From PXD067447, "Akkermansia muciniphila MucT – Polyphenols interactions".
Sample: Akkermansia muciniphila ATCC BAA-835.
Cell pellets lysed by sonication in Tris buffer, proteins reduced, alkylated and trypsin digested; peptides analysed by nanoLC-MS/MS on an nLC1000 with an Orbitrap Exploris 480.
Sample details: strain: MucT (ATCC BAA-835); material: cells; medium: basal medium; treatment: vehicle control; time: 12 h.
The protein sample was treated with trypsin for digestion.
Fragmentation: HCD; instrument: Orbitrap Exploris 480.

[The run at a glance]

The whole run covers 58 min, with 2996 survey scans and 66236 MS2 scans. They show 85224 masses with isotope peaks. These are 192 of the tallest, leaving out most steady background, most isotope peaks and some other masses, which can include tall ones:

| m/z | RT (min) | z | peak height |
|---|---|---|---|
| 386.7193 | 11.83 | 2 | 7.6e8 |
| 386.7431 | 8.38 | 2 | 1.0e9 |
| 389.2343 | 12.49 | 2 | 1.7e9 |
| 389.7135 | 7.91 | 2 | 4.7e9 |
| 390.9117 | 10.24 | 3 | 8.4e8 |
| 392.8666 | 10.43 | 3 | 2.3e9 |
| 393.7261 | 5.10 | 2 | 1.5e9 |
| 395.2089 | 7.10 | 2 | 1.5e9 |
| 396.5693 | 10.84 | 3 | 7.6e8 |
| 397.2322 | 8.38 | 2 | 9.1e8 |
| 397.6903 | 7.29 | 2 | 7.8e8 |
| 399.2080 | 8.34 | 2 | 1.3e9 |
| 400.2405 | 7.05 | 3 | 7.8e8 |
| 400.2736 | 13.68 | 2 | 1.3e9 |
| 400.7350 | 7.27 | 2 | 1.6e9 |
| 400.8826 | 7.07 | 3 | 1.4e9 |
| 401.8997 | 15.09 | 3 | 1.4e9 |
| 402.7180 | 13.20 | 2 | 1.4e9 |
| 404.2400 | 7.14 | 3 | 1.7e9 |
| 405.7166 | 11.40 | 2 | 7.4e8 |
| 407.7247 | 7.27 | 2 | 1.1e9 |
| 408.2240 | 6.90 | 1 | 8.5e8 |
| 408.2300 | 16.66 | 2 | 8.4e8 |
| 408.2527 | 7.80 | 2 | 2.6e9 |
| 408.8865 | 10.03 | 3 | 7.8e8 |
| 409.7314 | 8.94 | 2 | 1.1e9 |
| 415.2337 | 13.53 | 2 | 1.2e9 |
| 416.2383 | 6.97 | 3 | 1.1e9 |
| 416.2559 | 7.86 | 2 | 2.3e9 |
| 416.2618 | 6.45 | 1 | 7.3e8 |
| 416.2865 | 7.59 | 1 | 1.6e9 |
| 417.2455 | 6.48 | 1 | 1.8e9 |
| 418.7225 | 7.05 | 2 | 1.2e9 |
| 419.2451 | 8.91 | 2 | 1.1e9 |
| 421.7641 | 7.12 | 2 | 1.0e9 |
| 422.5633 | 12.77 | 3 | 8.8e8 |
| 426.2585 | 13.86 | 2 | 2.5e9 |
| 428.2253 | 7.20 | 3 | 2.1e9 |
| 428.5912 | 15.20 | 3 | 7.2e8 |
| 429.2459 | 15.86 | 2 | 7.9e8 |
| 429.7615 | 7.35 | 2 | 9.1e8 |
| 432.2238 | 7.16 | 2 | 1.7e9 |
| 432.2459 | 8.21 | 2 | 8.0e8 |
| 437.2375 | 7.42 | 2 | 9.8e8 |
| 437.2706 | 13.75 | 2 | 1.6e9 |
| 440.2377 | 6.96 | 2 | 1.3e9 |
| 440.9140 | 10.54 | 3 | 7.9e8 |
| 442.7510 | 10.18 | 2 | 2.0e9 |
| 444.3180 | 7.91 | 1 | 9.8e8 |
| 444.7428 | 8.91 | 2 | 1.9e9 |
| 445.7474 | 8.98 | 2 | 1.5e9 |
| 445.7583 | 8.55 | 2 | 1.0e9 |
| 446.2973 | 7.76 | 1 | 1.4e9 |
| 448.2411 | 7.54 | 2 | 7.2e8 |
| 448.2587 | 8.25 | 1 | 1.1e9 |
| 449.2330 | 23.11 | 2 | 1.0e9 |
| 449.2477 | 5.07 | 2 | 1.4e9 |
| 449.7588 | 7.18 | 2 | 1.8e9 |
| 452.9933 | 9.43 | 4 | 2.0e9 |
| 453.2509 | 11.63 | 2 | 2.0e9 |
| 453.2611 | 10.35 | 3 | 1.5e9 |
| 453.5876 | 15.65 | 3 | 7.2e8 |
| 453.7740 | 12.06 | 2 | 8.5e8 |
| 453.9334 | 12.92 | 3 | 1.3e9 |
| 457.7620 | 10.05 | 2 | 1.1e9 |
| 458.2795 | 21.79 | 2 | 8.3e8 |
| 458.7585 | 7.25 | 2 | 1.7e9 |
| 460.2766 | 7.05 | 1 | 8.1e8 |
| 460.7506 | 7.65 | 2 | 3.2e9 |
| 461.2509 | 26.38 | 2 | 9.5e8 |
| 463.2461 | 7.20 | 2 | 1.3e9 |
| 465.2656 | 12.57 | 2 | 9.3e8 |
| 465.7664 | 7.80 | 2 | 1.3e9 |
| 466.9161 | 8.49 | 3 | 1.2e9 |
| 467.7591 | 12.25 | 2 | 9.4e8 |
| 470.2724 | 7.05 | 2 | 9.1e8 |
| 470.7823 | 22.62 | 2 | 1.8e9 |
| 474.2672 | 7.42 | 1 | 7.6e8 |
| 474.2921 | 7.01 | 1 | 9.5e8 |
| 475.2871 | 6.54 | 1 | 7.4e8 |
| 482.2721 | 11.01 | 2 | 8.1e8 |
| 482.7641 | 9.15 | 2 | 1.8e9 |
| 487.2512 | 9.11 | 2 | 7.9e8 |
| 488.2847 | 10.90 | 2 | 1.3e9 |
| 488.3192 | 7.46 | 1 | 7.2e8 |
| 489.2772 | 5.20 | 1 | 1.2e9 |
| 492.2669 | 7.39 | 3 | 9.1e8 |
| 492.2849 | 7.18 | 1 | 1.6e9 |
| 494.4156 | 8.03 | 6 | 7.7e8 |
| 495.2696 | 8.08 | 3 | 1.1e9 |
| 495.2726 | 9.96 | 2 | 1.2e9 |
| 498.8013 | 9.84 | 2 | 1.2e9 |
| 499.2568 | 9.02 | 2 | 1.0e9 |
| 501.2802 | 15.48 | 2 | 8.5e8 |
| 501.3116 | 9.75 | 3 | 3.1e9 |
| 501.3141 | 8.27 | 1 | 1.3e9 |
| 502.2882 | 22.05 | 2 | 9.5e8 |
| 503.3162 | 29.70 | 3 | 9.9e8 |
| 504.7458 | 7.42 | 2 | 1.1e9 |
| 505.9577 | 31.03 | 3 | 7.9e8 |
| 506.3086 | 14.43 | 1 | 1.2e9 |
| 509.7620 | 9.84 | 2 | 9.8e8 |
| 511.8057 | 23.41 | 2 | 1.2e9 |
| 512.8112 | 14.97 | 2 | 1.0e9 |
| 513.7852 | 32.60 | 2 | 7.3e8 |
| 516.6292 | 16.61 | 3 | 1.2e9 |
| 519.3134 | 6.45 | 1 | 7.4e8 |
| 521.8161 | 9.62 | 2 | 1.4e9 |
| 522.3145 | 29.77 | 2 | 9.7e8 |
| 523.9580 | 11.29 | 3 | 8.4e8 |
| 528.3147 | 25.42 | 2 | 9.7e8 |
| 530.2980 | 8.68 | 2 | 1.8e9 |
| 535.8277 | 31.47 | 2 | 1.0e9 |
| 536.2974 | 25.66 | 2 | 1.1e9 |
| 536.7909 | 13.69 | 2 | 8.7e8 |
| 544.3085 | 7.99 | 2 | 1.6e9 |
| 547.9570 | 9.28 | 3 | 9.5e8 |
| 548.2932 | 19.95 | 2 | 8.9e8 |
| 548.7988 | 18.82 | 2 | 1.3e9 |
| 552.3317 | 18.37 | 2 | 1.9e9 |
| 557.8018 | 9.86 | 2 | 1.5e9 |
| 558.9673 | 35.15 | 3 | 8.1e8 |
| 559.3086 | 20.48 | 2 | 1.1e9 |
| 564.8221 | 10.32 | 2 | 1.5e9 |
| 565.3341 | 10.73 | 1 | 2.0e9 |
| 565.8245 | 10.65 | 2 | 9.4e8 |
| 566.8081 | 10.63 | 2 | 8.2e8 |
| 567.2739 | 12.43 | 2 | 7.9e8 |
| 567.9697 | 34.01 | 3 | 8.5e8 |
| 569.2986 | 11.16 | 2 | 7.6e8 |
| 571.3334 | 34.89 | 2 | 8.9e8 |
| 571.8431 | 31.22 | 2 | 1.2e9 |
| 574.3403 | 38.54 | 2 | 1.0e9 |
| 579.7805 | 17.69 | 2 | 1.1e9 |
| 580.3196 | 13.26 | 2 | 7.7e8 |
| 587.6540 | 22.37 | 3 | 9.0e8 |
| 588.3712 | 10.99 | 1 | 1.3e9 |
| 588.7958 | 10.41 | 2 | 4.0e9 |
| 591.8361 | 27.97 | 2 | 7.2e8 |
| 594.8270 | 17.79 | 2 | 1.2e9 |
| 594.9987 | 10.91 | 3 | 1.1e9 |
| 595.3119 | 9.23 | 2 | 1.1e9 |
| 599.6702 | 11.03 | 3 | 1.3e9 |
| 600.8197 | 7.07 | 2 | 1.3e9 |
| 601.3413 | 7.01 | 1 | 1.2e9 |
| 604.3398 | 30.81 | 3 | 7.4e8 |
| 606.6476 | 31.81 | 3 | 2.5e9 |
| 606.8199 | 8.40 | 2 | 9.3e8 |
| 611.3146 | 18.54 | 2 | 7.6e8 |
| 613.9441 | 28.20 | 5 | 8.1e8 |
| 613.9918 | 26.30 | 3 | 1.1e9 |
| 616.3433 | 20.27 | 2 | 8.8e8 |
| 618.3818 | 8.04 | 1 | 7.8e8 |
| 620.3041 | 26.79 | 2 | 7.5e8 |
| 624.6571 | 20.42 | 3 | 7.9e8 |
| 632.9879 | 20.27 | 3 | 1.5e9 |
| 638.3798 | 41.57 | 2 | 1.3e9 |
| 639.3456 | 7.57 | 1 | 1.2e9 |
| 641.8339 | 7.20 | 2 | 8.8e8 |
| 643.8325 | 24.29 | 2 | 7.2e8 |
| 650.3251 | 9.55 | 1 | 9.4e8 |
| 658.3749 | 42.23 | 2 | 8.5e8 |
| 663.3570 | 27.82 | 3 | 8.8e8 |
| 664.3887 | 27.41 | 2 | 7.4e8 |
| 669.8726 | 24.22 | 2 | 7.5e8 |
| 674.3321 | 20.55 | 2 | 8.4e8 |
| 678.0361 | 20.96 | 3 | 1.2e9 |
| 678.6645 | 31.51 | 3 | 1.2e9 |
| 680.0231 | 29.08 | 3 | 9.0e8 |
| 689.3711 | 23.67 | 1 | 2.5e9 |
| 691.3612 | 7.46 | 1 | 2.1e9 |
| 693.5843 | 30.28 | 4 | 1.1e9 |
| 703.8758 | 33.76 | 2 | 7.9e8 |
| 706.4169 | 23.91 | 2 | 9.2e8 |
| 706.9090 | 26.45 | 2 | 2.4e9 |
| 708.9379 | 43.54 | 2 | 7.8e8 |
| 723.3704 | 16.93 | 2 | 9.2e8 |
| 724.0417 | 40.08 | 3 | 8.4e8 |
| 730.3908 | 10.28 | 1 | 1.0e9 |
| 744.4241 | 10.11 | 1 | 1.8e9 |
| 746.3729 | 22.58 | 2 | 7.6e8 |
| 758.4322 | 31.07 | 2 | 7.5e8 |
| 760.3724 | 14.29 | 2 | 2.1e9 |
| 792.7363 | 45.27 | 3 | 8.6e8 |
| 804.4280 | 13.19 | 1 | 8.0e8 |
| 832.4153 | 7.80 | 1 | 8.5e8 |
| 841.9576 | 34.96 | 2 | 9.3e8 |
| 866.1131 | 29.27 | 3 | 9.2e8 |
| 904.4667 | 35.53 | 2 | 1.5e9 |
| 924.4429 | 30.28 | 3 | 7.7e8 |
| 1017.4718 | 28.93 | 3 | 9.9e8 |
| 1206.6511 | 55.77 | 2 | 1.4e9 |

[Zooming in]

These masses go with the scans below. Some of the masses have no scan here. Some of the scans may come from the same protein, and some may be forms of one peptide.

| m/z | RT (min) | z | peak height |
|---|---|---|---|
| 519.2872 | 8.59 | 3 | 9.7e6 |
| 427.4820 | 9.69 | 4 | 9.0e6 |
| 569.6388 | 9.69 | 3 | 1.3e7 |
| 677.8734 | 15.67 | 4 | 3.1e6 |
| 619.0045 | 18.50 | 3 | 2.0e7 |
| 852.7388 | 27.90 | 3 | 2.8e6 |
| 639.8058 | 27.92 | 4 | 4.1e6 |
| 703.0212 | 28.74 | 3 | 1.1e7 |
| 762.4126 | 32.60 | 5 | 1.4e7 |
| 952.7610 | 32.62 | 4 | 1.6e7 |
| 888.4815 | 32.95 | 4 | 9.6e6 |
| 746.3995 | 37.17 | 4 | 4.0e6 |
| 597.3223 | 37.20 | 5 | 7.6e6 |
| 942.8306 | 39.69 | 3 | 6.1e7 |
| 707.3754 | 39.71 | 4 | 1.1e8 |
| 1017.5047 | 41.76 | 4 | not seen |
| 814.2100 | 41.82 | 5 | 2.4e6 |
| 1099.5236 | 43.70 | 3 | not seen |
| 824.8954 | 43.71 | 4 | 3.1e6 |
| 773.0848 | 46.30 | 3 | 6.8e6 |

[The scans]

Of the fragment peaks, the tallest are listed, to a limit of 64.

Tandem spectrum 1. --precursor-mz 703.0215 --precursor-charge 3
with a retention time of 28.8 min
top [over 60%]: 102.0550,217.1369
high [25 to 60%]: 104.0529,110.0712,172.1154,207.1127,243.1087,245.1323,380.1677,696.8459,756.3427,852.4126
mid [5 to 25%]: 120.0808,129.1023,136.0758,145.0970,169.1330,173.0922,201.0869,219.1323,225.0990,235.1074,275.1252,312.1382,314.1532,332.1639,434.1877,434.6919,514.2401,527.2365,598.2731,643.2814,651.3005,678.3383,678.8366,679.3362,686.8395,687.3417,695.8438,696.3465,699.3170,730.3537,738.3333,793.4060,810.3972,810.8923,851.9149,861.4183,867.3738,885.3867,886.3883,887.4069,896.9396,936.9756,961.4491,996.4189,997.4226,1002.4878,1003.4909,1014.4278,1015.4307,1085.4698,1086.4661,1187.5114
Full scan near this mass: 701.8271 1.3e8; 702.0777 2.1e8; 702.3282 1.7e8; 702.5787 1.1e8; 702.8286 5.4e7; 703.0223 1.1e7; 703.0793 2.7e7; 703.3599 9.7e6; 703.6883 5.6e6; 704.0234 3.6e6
Peak labels: no ion series assigned
Top hit: none found

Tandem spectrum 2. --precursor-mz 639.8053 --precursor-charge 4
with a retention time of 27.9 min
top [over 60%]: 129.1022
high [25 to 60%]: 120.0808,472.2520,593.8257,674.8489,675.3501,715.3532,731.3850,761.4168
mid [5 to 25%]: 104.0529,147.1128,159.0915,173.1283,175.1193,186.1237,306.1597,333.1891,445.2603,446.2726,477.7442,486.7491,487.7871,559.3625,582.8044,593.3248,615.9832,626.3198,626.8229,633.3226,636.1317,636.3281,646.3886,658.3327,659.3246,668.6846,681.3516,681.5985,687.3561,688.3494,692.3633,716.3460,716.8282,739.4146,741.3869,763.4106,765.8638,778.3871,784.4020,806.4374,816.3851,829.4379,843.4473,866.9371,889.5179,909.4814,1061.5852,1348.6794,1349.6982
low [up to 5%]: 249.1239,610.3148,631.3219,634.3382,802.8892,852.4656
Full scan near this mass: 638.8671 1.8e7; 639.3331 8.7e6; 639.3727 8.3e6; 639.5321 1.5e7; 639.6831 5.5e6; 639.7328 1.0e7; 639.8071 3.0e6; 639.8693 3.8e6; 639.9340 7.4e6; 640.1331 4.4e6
Peak labels:
  147.1128 y1 +K
  765.8638 y13++
  816.3851 y14++ +T
  631.3219 b5
  778.3871 b6 +F
  129.1022 y1-H2O
  688.3494 y6-H2O
  104.0529 imm. M
  120.0808 imm. F
Top hit: LKEEMFFTVDEKTHDADLMEK
Assignment confidence: high, 90%
Could also be: none close
Protein: Protein translocase subunit SecA (secA, B2UPV6)

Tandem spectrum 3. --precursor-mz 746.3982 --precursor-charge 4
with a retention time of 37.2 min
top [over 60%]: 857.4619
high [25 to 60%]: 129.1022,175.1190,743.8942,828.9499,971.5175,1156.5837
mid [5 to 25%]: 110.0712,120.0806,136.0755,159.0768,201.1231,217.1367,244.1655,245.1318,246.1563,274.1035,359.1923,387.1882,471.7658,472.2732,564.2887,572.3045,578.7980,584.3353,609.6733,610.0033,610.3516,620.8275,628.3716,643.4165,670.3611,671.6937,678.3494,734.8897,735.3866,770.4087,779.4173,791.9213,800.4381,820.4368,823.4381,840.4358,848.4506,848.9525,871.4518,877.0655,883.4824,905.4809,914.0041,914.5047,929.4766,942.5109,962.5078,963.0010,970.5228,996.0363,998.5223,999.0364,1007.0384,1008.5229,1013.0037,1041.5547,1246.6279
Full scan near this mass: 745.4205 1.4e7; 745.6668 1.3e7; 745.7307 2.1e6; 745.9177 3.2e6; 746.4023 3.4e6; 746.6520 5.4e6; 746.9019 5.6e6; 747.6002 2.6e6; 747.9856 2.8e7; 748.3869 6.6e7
Peak labels:
  175.1190 y1 +R
  564.2887 y9++
  620.8275 y10++ +L
  670.3611 y11++ +V
  743.8942 y12++ +F
  800.4381 y13++ +L
  828.9499 y14++ +G
  857.4619 y15++ +G
  914.0041 y16++ +L
  609.6733 y16+++
  971.5175 y17++ +D
  1007.0384 y18++ +A
  671.6937 y18+++
  823.4381 y23+++
  159.0768 b2 +GT
  274.1035 b3 +D
  387.1882 b4 +I
  628.3716 b6 +KL
  871.4518 b9 +GEG
  970.5228 b10 +V
  1041.5547 b11 +A
  1156.5837 b12 +D
  578.7980 b12++
  734.8897 y12-H2O++
  735.3866 y12-NH3++
  791.9213 y13-NH3++
  820.4368 y14-NH3++
  848.4506 y15-H2O++
  848.9525 y15-NH3++
  962.5078 y17-H2O++
  963.0010 y17-NH3++
  610.3516 b6-H2O
  999.0364 b21-NH3++
  359.1923 a4
  110.0712 imm. H
  120.0806 imm. F
  610.0033 y16+++ isotope
  914.5047 y16++ isotope
Top hit: GTDIKLGEGVADLGGLFVLGTERHESRR
Assignment confidence: very high, 99%
Could also be: none close
Protein: Protein translocase subunit SecA (secA, B2UPV6)

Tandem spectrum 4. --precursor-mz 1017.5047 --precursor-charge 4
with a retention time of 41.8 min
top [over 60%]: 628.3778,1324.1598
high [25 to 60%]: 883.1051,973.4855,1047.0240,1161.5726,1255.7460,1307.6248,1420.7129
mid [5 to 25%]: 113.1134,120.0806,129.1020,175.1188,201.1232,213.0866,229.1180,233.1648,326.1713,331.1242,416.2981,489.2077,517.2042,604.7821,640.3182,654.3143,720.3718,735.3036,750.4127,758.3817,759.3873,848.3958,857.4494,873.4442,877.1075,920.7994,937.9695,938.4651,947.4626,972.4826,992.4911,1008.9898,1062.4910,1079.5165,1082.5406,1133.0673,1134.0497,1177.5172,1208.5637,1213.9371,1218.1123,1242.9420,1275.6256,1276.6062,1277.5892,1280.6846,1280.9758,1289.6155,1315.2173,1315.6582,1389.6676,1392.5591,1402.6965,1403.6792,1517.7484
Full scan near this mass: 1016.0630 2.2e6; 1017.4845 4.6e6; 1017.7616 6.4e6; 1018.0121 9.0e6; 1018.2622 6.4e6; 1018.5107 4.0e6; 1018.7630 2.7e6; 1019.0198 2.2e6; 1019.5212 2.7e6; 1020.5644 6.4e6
Peak labels:
  175.1188 y1 +R
  416.2981 y3 +KL
  1255.7460 y10
  628.3778 y10++
  750.4127 y12++ +ED
  937.9695 y15++ +EMD
  973.4855 y16++ +A
  1047.0240 y17++ +F
  1082.5406 y18++ +A
  1133.0673 y19++ +T
  1218.1123 y21++ +LG
  1275.6256 y22++ +D
  1324.1598 y23++ +P
  883.1051 y23+++
  920.7994 y24+++ +L
  229.1180 b2 +EV
  720.3718 b7
  1208.5637 b11
  604.7821 b11++
  1307.6248 b12 +V
  654.3143 b12++
  1420.7129 b13 +L
  1517.7484 b14 +P
  759.3873 b14++
  873.4442 b16++ +DL
  1161.5726 b22++
  1315.6582 y23-NH3++
  1289.6155 b12-H2O
  1402.6965 b13-H2O
  201.1232 a2
  213.0866 int(PD)
  326.1713 int(LPD)
  120.0806 imm. F
  938.4651 y15++ isotope
Top hit: EVISPGHPEDFVLPDLGTAFAEMDEDPRLTEKDKLR
Assignment confidence: very high, 99%
Could also be: none close
Protein: Protein translocase subunit SecA (secA, B2UPV6)

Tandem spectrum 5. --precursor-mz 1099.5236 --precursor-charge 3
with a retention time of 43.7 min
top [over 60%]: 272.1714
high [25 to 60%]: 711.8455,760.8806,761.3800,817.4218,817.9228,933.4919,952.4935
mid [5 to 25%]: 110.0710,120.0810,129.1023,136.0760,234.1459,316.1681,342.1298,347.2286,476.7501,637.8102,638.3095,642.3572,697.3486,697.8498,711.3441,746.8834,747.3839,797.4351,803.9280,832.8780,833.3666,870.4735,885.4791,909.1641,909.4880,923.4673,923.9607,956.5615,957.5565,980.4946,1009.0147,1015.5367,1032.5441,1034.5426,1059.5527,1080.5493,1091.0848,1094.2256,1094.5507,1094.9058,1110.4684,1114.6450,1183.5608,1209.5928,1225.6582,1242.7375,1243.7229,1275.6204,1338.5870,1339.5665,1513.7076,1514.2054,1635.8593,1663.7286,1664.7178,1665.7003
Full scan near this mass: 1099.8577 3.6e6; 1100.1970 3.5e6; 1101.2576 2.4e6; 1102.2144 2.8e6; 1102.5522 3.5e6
Peak labels:
  272.1714 y2 +PR
  1663.7286 y15
  642.3572 b6
  933.4919 b9 +PGH
  637.8102 b12++ +PED
  711.3441 b13++ +F
  760.8806 b14++ +V
  817.4218 b15++ +L
  923.4673 b17++ +PD
  1094.5507 b21++
  342.1298 int(PED)
  110.0710 imm. H
  120.0810 imm. F
  638.3095 b12++ isotope
  711.8455 b13++ isotope
  761.3800 b14++ isotope
  817.9228 b15++ isotope
  923.9607 b17++ isotope
Top hit: GREVISPGHPEDFVLPDLGTAFAEMDEDPR
Assignment confidence: high, 90%
Could also be: none close
Protein: Protein translocase subunit SecA (secA, B2UPV6)
Looks chimeric with: MAIVLDDVVKSAPTVQAILSK (2+), giving y2 234.1459, b3 316.1681, y3 347.2286, y11 1114.6450, y12 1242.7375

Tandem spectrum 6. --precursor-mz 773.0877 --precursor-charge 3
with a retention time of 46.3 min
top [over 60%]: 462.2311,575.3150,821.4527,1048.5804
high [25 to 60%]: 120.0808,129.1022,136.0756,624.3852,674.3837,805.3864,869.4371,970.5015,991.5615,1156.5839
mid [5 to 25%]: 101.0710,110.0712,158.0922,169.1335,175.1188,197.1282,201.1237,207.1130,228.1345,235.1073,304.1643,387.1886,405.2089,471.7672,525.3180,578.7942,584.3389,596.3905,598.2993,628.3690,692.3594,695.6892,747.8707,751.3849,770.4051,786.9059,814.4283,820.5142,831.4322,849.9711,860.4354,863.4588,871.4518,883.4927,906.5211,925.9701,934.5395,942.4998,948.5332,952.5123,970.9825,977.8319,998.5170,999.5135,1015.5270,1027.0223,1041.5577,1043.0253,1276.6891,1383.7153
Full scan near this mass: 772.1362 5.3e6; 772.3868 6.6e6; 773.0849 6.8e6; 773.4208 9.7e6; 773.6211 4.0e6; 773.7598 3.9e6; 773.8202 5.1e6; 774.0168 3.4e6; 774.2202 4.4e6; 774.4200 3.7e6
Compared with scan 3, the neutral mass is about 665.32 Da lighter. Recurring here: that scan's b4, b6, b9, b11, b12, b12++ and y1.
Peak labels:
  175.1188 y1 +R
  304.1643 y2 +E
  405.2089 y3 +T
  462.2311 y4 +G
  575.3150 y5 +L
  674.3837 y6 +V
  821.4527 y7 +F
  934.5395 y8 +L
  991.5615 y9 +G
  1048.5804 y10 +G
  1276.6891 y12 +DL
  387.1886 b4
  628.3690 b6 +KL
  814.4283 b8 +GE
  871.4518 b9 +G
  1041.5577 b11 +VA
  1156.5839 b12 +D
  578.7942 b12++
  1383.7153 b15 +LGG
  692.3594 b15++
  158.0922 y1-NH3
  952.5123 b10-H2O
  863.4588 b18-NH3++
  228.1345 int(GVA)
  120.0808 imm. F
Top hit: GTDIKLGEGVADLGGLFVLGTER
Assignment confidence: very high, 99%
Could also be: none close
Protein: Protein translocase subunit SecA (secA, B2UPV6)

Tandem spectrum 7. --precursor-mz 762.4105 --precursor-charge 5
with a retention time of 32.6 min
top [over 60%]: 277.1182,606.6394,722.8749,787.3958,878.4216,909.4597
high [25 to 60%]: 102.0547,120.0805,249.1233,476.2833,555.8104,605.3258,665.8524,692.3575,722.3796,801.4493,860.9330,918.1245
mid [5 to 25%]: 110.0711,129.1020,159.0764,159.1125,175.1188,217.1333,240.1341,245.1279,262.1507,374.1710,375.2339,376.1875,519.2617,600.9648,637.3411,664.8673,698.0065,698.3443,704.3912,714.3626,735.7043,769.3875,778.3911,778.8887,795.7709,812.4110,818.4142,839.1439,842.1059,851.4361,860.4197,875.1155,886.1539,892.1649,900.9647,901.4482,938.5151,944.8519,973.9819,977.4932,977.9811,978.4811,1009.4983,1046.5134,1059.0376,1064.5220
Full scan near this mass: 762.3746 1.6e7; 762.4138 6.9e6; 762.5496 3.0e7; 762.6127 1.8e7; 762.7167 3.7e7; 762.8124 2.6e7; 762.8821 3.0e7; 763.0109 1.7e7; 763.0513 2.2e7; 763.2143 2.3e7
Peak labels:
  175.1188 y1 +R
  262.1507 y2 +S
  375.2339 y3 +L
  476.2833 y4 +T
  605.3258 y5 +E
  692.3575 y6 +S
  878.4216 y8 +DA
  977.4932 y9 +V
  1064.5220 y10 +S
  519.2617 b4
  801.4493 b21+++
  839.1439 b22+++ +I
  245.1279 y2-NH3
  860.4197 y8-H2O
  1046.5134 y10-H2O
  240.1341 b2-H2O
  938.5151 b16-H2O++
  102.0547 a1
  110.0711 imm. H
  120.0805 imm. F
Top hit: EKFNAVVNKIQELHDKGQPILIGTASVDASETLSR
Assignment confidence: high, 90%
Could also be: none close
Protein: Protein translocase subunit SecA (secA, B2UPV6)

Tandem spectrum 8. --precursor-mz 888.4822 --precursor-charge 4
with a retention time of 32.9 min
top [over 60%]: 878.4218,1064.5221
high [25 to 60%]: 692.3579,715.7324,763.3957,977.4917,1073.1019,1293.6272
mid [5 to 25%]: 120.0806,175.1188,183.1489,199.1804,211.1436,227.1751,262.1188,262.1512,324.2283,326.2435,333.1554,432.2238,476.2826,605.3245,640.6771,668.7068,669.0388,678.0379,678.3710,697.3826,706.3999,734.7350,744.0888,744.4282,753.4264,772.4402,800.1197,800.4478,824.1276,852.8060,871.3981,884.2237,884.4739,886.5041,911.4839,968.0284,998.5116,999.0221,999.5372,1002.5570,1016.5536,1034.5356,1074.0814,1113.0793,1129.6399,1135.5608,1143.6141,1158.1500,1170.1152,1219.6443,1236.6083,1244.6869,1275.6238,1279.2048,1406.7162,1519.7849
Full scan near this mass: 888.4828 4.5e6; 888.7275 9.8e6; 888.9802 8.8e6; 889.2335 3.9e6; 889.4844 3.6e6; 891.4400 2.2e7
Compared with scan 7, this peptide measures about 257.12 Da lighter. The peaks in common include scan 7's y1, y2, y4, y5, y6, y8, y9 and y10. Shifted by that mass, divided by the ion's charge: scan 7's b21+++ to 715.7324 (b19+++ here), b22+++ to 753.4264 (b20+++ here).
Peak labels:
  175.1188 y1 +R
  262.1512 y2 +S
  476.2826 y4 +TL
  605.3245 y5 +E
  692.3579 y6 +S
  763.3957 y7 +A
  878.4218 y8 +D
  977.4917 y9 +V
  1064.5221 y10 +S
  1135.5608 y11 +A
  1236.6083 y12 +T
  1293.6272 y13 +G
  1406.7162 y14 +I
  1519.7849 y15 +L
  262.1188 b2 +FN
  333.1554 b3 +A
  432.2238 b4 +V
  1143.6141 b10
  697.3826 b12++ +LH
  911.4839 b16++
  1016.5536 b18++ +PI
  678.0379 b18+++
  1073.1019 b19++ +L
  715.7324 b19+++
  1129.6399 b20++ +I
  753.4264 b20+++
  1158.1500 b21++ +G
  772.4402 b21+++
  1275.6238 y13-H2O
  884.2237 precursor-NH3++++
  183.1489 int(PI-CO)
  199.1804 int(IL-CO)
  211.1436 int(PI)
  227.1751 int(IL)
  324.2283 int(PIL)
  120.0806 imm. F
  678.3710 b18+++ isotope
  884.4739 precursor-NH3++++ isotope
Top hit: FNAVVNKIQELHDKGQPILIGTASVDASETLSR
Assignment confidence: very high, 99%
Could also be: none close
Protein: Protein translocase subunit SecA (secA, B2UPV6)

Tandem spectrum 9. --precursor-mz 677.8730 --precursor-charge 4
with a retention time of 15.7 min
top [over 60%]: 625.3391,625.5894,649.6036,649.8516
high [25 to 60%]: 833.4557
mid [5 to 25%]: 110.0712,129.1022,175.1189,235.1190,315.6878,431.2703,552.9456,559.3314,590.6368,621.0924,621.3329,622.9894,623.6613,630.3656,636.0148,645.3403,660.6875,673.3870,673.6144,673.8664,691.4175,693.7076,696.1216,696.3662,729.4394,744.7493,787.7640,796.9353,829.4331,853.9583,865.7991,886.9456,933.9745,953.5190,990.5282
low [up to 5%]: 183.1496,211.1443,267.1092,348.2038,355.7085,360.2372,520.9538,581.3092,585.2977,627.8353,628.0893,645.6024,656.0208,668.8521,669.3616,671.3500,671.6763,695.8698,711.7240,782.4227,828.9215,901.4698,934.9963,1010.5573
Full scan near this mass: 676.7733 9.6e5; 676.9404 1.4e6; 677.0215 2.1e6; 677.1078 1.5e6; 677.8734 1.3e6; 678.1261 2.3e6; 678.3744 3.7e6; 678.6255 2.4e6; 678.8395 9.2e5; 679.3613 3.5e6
Peak labels:
  175.1189 y1 +R
  360.2372 y3 +GK
  431.2703 y4 +A
  559.3314 y5 +Q
  630.3656 y6 +A
  315.6878 y6++
  729.4394 y7 +V
  796.9353 y14++
  853.9583 y15++ +N
  953.5190 y17++ +AK
  636.0148 y17+++
  1010.5573 y18++ +N
  711.7240 y19+++ +L
  744.7493 y20+++ +V
  787.7640 y21+++ +E
  833.4557 y22+++ +H
  625.3391 y22++++
  865.7991 y23+++ +P
  649.6036 y23++++
  211.1443 b2 +IP
  348.2038 b3 +H
  933.9745 b16++
  622.9894 b16+++
  990.5282 b17++ +I
  660.6875 b17+++
  693.7076 b18+++ +V
  183.1496 a2
  673.6144 precursor-NH3++++
  110.0712 imm. H
  625.5894 y22++++ isotope
  649.8516 y23++++ isotope
  673.8664 precursor-NH3++++ isotope
Top hit: IPHEVLNAKNHQREAEIVAQAGKR
Assignment confidence: very high, 99%
Could also be: none close
Protein: Protein translocase subunit SecA (secA, B2UPV6)

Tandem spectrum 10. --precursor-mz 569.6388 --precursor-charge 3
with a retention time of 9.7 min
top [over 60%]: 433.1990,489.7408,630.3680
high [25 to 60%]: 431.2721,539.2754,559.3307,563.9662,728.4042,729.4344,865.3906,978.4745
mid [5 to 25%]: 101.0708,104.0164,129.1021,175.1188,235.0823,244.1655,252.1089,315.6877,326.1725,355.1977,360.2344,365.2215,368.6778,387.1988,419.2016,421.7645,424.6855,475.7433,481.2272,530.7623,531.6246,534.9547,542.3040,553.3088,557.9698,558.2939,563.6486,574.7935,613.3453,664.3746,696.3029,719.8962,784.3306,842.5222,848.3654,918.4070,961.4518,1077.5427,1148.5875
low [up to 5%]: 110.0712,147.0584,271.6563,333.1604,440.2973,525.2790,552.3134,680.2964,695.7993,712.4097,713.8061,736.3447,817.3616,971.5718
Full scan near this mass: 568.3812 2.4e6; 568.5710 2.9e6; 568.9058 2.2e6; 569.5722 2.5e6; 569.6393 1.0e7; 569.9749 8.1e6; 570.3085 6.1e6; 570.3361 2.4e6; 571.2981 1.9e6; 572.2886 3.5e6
Relative to scan 9, the neutral mass is about 1001.57 Da lighter. Recurring here: that scan's y1, y3, y4, y5, y6, y6++ and y7. Shifted by that mass, divided by the ion's charge: that scan's b16++ to 433.1990 (b7++ here), b17++ to 489.7408 (b8++ here).
Peak labels:
  175.1188 y1 +R
  360.2344 y3 +GK
  431.2721 y4 +A
  559.3307 y5 +Q
  630.3680 y6 +A
  315.6877 y6++
  729.4344 y7 +V
  365.2215 y7++
  842.5222 y8 +I
  421.7645 y8++
  971.5718 y9 +E
  664.3746 y12++ +REA
  728.4042 y13++ +Q
  531.6246 y14+++ +H
  252.1089 b2 +NH
  333.1604 b5++ +QRE
  736.3447 b6 +A
  368.6778 b6++
  865.3906 b7 +E
  433.1990 b7++
  978.4745 b8 +I
  489.7408 b8++
  1077.5427 b9 +V
  539.2754 b9++
  1148.5875 b10 +A
  574.7935 b10++
  542.3040 y5-NH3
  271.6563 y5-NH3++
  613.3453 y6-NH3
  712.4097 y7-NH3
  719.8962 y13-NH3++
  235.0823 b2-NH3
  848.3654 b7-NH3
  424.6855 b7-NH3++
  961.4518 b8-NH3
  481.2272 b8-NH3++
  530.7623 b9-NH3++
  563.9662 precursor-NH3+++
  101.0708 imm. Q
  110.0712 imm. H
Top hit: NHQREAEIVAQAGKR
Assignment confidence: very high, 99%
Could also be: none close
Protein: Protein translocase subunit SecA (secA, B2UPV6)

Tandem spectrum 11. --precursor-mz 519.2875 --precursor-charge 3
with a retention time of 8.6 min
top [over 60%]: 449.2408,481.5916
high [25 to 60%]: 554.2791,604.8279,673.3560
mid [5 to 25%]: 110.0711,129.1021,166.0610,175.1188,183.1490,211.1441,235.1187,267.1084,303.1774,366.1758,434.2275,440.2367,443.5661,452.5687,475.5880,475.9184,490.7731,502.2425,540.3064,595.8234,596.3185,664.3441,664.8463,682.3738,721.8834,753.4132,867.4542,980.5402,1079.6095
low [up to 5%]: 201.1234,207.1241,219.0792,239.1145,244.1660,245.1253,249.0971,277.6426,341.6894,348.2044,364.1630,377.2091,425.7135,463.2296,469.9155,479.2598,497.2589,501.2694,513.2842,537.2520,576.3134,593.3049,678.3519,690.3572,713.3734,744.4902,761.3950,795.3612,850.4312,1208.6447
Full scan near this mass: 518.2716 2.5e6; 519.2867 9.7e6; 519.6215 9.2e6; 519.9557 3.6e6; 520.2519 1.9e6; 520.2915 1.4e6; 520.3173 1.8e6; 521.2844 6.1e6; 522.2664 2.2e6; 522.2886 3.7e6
Against scan 9, this peptide measures about 1152.62 Da lighter. Shared peaks include scan 9's b2, b3 and y1. Shifted by that mass, divided by the ion's charge: that scan's y15++ to 277.6426 (y4++ here), y17++ to 377.2091 (y6++ here), y22+++ to 449.2408 (y11+++ here), y23+++ to 481.5916 (y12+++ here).
Peak labels:
  175.1188 y1 +R
  303.1774 y2 +Q
  440.2367 y3 +H
  554.2791 y4 +N
  277.6426 y4++
  682.3738 y5 +K
  341.6894 y5++
  753.4132 y6 +A
  377.2091 y6++
  867.4542 y7 +N
  434.2275 y7++
  980.5402 y8 +L
  490.7731 y8++
  1079.6095 y9 +V
  540.3064 y9++
  1208.6447 y10 +E
  604.8279 y10++
  673.3560 y11++ +H
  449.2408 y11+++
  721.8834 y12++ +P
  481.5916 y12+++
  211.1441 b2 +IP
  348.2044 b3 +H
  576.3134 b5 +EV
  537.2520 y4-NH3
  850.4312 y7-NH3
  425.7135 y7-NH3++
  595.8234 y10-H2O++
  596.3185 y10-NH3++
  664.8463 y11-NH3++
  713.3734 y12-NH3++
  183.1490 a2
  513.2842 precursor-H2O+++
  207.1241 int(PH-CO)
  235.1187 int(PH)
  239.1145 int(HE-CO)
  249.0971 int(HE-H2O)
  267.1084 int(HE)
  364.1630 int(PHE)
  366.1758 int(HEV)
  463.2296 int(PHEV)
  479.2598 int(HEVL)
  690.3572 int(PHEVLN)
  110.0711 imm. H
Top hit: IPHEVLNAKNHQR
Assignment confidence: very high, 99%
Could also be: none close
Protein: Protein translocase subunit SecA (secA, B2UPV6)

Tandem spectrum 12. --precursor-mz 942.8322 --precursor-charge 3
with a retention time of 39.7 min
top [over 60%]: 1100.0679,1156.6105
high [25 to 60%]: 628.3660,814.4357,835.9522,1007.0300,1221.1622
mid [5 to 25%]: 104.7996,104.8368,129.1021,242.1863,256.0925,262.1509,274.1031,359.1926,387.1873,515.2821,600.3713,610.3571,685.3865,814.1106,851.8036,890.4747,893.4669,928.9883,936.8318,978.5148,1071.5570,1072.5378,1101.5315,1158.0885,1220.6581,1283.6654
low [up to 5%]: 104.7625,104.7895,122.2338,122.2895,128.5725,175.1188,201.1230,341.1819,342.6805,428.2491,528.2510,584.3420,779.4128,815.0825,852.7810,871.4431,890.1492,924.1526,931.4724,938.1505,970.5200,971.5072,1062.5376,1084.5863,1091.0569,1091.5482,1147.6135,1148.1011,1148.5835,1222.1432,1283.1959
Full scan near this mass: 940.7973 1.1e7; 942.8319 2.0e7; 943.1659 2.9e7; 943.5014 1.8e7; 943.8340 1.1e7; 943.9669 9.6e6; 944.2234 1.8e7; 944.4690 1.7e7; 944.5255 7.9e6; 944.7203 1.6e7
Relative to scan 3, the neutral mass is about 156.09 Da lighter. Recurring here: scan 3's b3, b4, b6, b9, b10 and y1. Moved by the same mass, divided by the ion's charge: that scan's y15++ to 779.4128 (y14++ here), y16++ to 835.9522 (y15++ here), y17++ to 893.4669 (y16++ here), y18++ to 928.9883 (y17++ here).
Peak labels:
  175.1188 y1 +R
  262.1509 y2 +S
  528.2510 y4 +HE
  342.6805 y5++ +R
  779.4128 y14++
  835.9522 y15++ +L
  893.4669 y16++ +D
  928.9883 y17++ +A
  978.5148 y18++ +V
  1007.0300 y19++ +G
  1071.5570 y20++ +E
  1100.0679 y21++ +G
  1156.6105 y22++ +L
  1220.6581 y23++ +K
  851.8036 y24+++ +I
  274.1031 b3 +GTD
  387.1873 b4 +I
  515.2821 b5 +K
  628.3660 b6 +L
  685.3865 b7 +G
  814.4357 b8 +E
  871.4431 b9 +G
  970.5200 b10 +V
  1062.5376 y20-H2O++
  1091.0569 y21-H2O++
  1091.5482 y21-NH3++
  1148.1011 y22-NH3++
  256.0925 b3-H2O
  610.3571 b6-H2O
  359.1926 a4
  600.3713 a6
  936.8318 precursor-H2O+++
  242.1863 int(IK)
  428.2491 int(KLGE)
  1221.1622 y23++ isotope
Top hit: GTDIKLGEGVADLGGLFVLGTERHESR
Assignment confidence: very high, 99%
Could also be: none close
Protein: Protein translocase subunit SecA (secA, B2UPV6)

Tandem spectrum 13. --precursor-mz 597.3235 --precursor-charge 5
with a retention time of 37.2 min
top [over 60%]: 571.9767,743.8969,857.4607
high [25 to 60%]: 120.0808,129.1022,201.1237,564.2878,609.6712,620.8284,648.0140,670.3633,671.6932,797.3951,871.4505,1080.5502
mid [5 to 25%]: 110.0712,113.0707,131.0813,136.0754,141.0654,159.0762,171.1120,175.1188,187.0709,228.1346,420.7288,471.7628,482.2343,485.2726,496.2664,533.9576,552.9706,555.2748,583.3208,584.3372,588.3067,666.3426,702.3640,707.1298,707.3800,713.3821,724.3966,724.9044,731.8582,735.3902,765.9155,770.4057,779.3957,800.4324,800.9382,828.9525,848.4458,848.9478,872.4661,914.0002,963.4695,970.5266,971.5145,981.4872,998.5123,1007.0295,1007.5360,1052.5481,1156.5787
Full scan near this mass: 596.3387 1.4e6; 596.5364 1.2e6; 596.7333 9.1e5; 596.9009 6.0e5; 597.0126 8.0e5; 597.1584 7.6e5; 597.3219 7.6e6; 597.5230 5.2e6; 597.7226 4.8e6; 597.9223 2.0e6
Same neutral mass as scan 3, in a different charge state and at about the same time. Recurring here: scan 3's y13++, y14++, y15++, y16++, y16+++, y17++, y18++ and y18+++.
Peak labels:
  175.1188 y1 +R
  420.7288 y6++
  564.2878 y9++ +GTE
  620.8284 y10++ +L
  670.3633 y11++ +V
  743.8969 y12++ +F
  496.2664 y12+++
  800.4324 y13++ +L
  533.9576 y13+++
  828.9525 y14++ +G
  552.9706 y14+++
  857.4607 y15++ +G
  571.9767 y15+++
  914.0002 y16++ +L
  609.6712 y16+++
  971.5145 y17++ +D
  648.0140 y17+++
  1007.0295 y18++ +A
  671.6932 y18+++
  159.0762 b2 +GT
  871.4505 b9
  970.5266 b10 +V
  1156.5787 b12 +AD
  1007.5360 b21++
  666.3426 y5-H2O
  555.2748 y9-H2O++
  735.3902 y12-NH3++
  848.4458 y15-H2O++
  848.9478 y15-NH3++
  998.5123 y18-NH3++
  141.0654 b2-H2O
  797.3951 b8-NH3
  131.0813 a2
  171.1120 int(LG)
  187.0709 int(GE)
  228.1346 int(GVA)
  110.0712 imm. H
  120.0808 imm. F
  800.9382 y13++ isotope
Top hit: GTDIKLGEGVADLGGLFVLGTERHESRR
Assignment confidence: very high, 99%
Could also be: none close
Protein: Protein translocase subunit SecA (secA, B2UPV6)

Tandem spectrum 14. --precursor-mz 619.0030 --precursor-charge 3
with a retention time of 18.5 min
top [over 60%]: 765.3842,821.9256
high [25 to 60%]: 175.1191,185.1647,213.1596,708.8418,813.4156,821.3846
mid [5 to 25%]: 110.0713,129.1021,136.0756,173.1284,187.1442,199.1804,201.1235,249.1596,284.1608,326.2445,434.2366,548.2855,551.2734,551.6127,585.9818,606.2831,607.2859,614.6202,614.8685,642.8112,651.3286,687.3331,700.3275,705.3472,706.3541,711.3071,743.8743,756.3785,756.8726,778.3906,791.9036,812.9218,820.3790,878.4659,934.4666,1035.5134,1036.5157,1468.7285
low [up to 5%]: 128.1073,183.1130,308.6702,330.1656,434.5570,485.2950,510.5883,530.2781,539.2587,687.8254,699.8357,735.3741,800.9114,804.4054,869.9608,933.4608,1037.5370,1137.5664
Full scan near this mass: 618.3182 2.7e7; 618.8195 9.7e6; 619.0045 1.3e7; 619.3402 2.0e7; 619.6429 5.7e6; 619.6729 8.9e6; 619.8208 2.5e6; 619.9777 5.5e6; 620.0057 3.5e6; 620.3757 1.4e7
Peak labels:
  175.1191 y1 +R
  485.2950 y4 +PGR
  308.6702 y5++ +M
  530.2781 y9++
  651.3286 y11++ +QN
  708.8418 y12++ +D
  765.3842 y13++ +I
  510.5883 y13+++
  821.9256 y14++ +I
  548.2855 y14+++
  878.4659 y15++ +I
  585.9818 y15+++
  213.1596 b2 +VI
  326.2445 b3 +I
  642.8112 y11-NH3++
  699.8357 y12-H2O++
  700.3275 y12-NH3++
  756.3785 y13-H2O++
  756.8726 y13-NH3++
  812.9218 y14-H2O++
  813.4156 y14-NH3++
  869.9608 y15-NH3++
  185.1647 a2
Top hit: VIIIDQNTGREMPGRR
Assignment confidence: very high, 99%
Could also be: none close
Protein: Protein translocase subunit SecA (secA, B2UPV6)
Looks chimeric with: VTTLDVGDATSR (2+), giving b2 201.1235, y4 434.2366, y6 606.2831, y8 820.3790, y9 933.4608

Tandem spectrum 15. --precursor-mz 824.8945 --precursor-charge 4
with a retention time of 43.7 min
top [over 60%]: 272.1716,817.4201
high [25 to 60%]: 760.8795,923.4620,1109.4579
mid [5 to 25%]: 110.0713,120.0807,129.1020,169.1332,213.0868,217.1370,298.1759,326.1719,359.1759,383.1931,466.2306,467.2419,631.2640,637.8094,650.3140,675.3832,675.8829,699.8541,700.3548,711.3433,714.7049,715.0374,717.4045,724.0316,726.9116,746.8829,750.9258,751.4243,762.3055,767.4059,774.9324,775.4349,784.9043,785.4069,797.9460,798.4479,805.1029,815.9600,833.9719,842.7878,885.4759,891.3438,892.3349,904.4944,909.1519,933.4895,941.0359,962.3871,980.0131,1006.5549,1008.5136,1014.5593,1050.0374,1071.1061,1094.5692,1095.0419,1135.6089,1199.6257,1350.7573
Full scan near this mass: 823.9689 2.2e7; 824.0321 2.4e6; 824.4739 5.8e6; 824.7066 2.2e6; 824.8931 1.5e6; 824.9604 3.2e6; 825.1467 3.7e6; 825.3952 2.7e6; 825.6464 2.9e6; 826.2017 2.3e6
Same neutral mass as scan 5, in a different charge state and at about the same time. Recurring here: that scan's b9, b12++, b13++, b14++, b15++, b17++ and y2.
Peak labels:
  272.1716 y2 +PR
  631.2640 y5 +DED
  762.3055 y6 +M
  891.3438 y7 +E
  962.3871 y8 +A
  1109.4579 y9 +F
  933.4895 b9
  637.8094 b12++ +PED
  711.3433 b13++ +F
  760.8795 b14++ +V
  817.4201 b15++ +L
  923.4620 b17++ +PD
  980.0131 b18++ +L
  1008.5136 b19++ +G
  1050.0374 b20-H2O++
  213.0868 int(PD)
  298.1759 int(ISP)
  326.1719 int(LPD)
  383.1931 int(PDLG)
  110.0713 imm. H
  120.0807 imm. F
Top hit: GREVISPGHPEDFVLPDLGTAFAEMDEDPR
Assignment confidence: high, 90%
Could also be: none close
Protein: Protein translocase subunit SecA (secA, B2UPV6)

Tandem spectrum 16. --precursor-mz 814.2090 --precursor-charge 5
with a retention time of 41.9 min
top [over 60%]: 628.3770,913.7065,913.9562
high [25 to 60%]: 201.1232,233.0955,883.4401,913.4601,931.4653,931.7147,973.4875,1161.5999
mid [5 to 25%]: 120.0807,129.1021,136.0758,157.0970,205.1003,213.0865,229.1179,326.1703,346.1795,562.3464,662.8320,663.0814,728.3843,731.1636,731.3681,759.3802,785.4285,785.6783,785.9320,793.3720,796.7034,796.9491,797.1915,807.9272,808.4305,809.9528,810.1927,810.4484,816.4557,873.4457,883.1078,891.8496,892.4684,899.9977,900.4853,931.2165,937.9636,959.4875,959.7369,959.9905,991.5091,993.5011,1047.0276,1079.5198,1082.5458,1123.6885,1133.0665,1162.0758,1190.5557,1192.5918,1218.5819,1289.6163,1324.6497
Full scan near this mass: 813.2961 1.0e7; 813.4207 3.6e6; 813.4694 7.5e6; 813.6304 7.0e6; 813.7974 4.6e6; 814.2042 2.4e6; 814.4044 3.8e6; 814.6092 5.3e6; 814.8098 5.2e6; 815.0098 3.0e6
Same neutral mass as scan 4, at another charge and at about the same time. Shared peaks include scan 4's b16++, y10++, y15++, y16++, y17++, y18++, y19++ and y23+++.
Peak labels:
  628.3770 y10++
  807.9272 y13++ +DED
  937.9636 y15++ +EM
  973.4875 y16++ +A
  1047.0276 y17++ +F
  1082.5458 y18++ +A
  1133.0665 y19++ +T
  883.1078 y23+++
  229.1179 b2 +EV
  759.3802 b14++
  873.4457 b16++ +DL
  1190.5557 b11-H2O
  1289.6163 b12-H2O
  201.1232 a2
  326.1703 int(LPD)
  120.0807 imm. F
  808.4305 y13++ isotope
  883.4401 y23+++ isotope
Top hit: EVISPGHPEDFVLPDLGTAFAEMDEDPRLTEKDKLR
Assignment confidence: high, 90%
Could also be: none close
Protein: Protein translocase subunit SecA (secA, B2UPV6)

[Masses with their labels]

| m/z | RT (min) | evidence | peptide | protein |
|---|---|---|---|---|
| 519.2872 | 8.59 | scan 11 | IPHEVLNAKNHQR | secA |
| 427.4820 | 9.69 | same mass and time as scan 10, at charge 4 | NHQREAEIVAQAGKR | secA |
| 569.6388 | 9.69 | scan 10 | NHQREAEIVAQAGKR | secA |
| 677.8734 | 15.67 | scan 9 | IPHEVLNAKNHQREAEIVAQAGKR | secA |
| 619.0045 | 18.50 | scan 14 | VIIIDQNTGREMPGRR | secA |
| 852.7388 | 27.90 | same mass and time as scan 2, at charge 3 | LKEEMFFTVDEKTHDADLMEK | secA |
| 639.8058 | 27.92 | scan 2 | LKEEMFFTVDEKTHDADLMEK | secA |
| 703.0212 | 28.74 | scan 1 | not assigned | - |
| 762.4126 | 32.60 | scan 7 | EKFNAVVNKIQELHDKGQPILIGTASVDASETLSR | secA |
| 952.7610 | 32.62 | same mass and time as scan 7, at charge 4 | EKFNAVVNKIQELHDKGQPILIGTASVDASETLSR | secA |
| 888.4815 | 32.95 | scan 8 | FNAVVNKIQELHDKGQPILIGTASVDASETLSR | secA |
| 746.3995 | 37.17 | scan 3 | GTDIKLGEGVADLGGLFVLGTERHESRR | secA |
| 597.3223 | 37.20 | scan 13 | GTDIKLGEGVADLGGLFVLGTERHESRR | secA |
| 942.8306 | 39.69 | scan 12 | GTDIKLGEGVADLGGLFVLGTERHESR | secA |
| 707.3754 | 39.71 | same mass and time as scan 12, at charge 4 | GTDIKLGEGVADLGGLFVLGTERHESR | secA |
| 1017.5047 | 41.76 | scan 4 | EVISPGHPEDFVLPDLGTAFAEMDEDPRLTEKDKLR | secA |
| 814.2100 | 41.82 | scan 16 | EVISPGHPEDFVLPDLGTAFAEMDEDPRLTEKDKLR | secA |
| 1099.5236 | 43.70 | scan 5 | GREVISPGHPEDFVLPDLGTAFAEMDEDPR | secA |
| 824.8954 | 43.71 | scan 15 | GREVISPGHPEDFVLPDLGTAFAEMDEDPR | secA |
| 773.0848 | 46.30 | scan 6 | GTDIKLGEGVADLGGLFVLGTER | secA |

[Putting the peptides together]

- Scans 2, 3, 4, 5, 6, 7, 8, 9, 10, 11, 12, 13, 14, 15 and 16: 12 peptides of Protein translocase subunit SecA (secA, B2UPV6). These scans cover residues 406-464, 506-521, 606-640, 647-670 and 683-710 of its 1117 residues.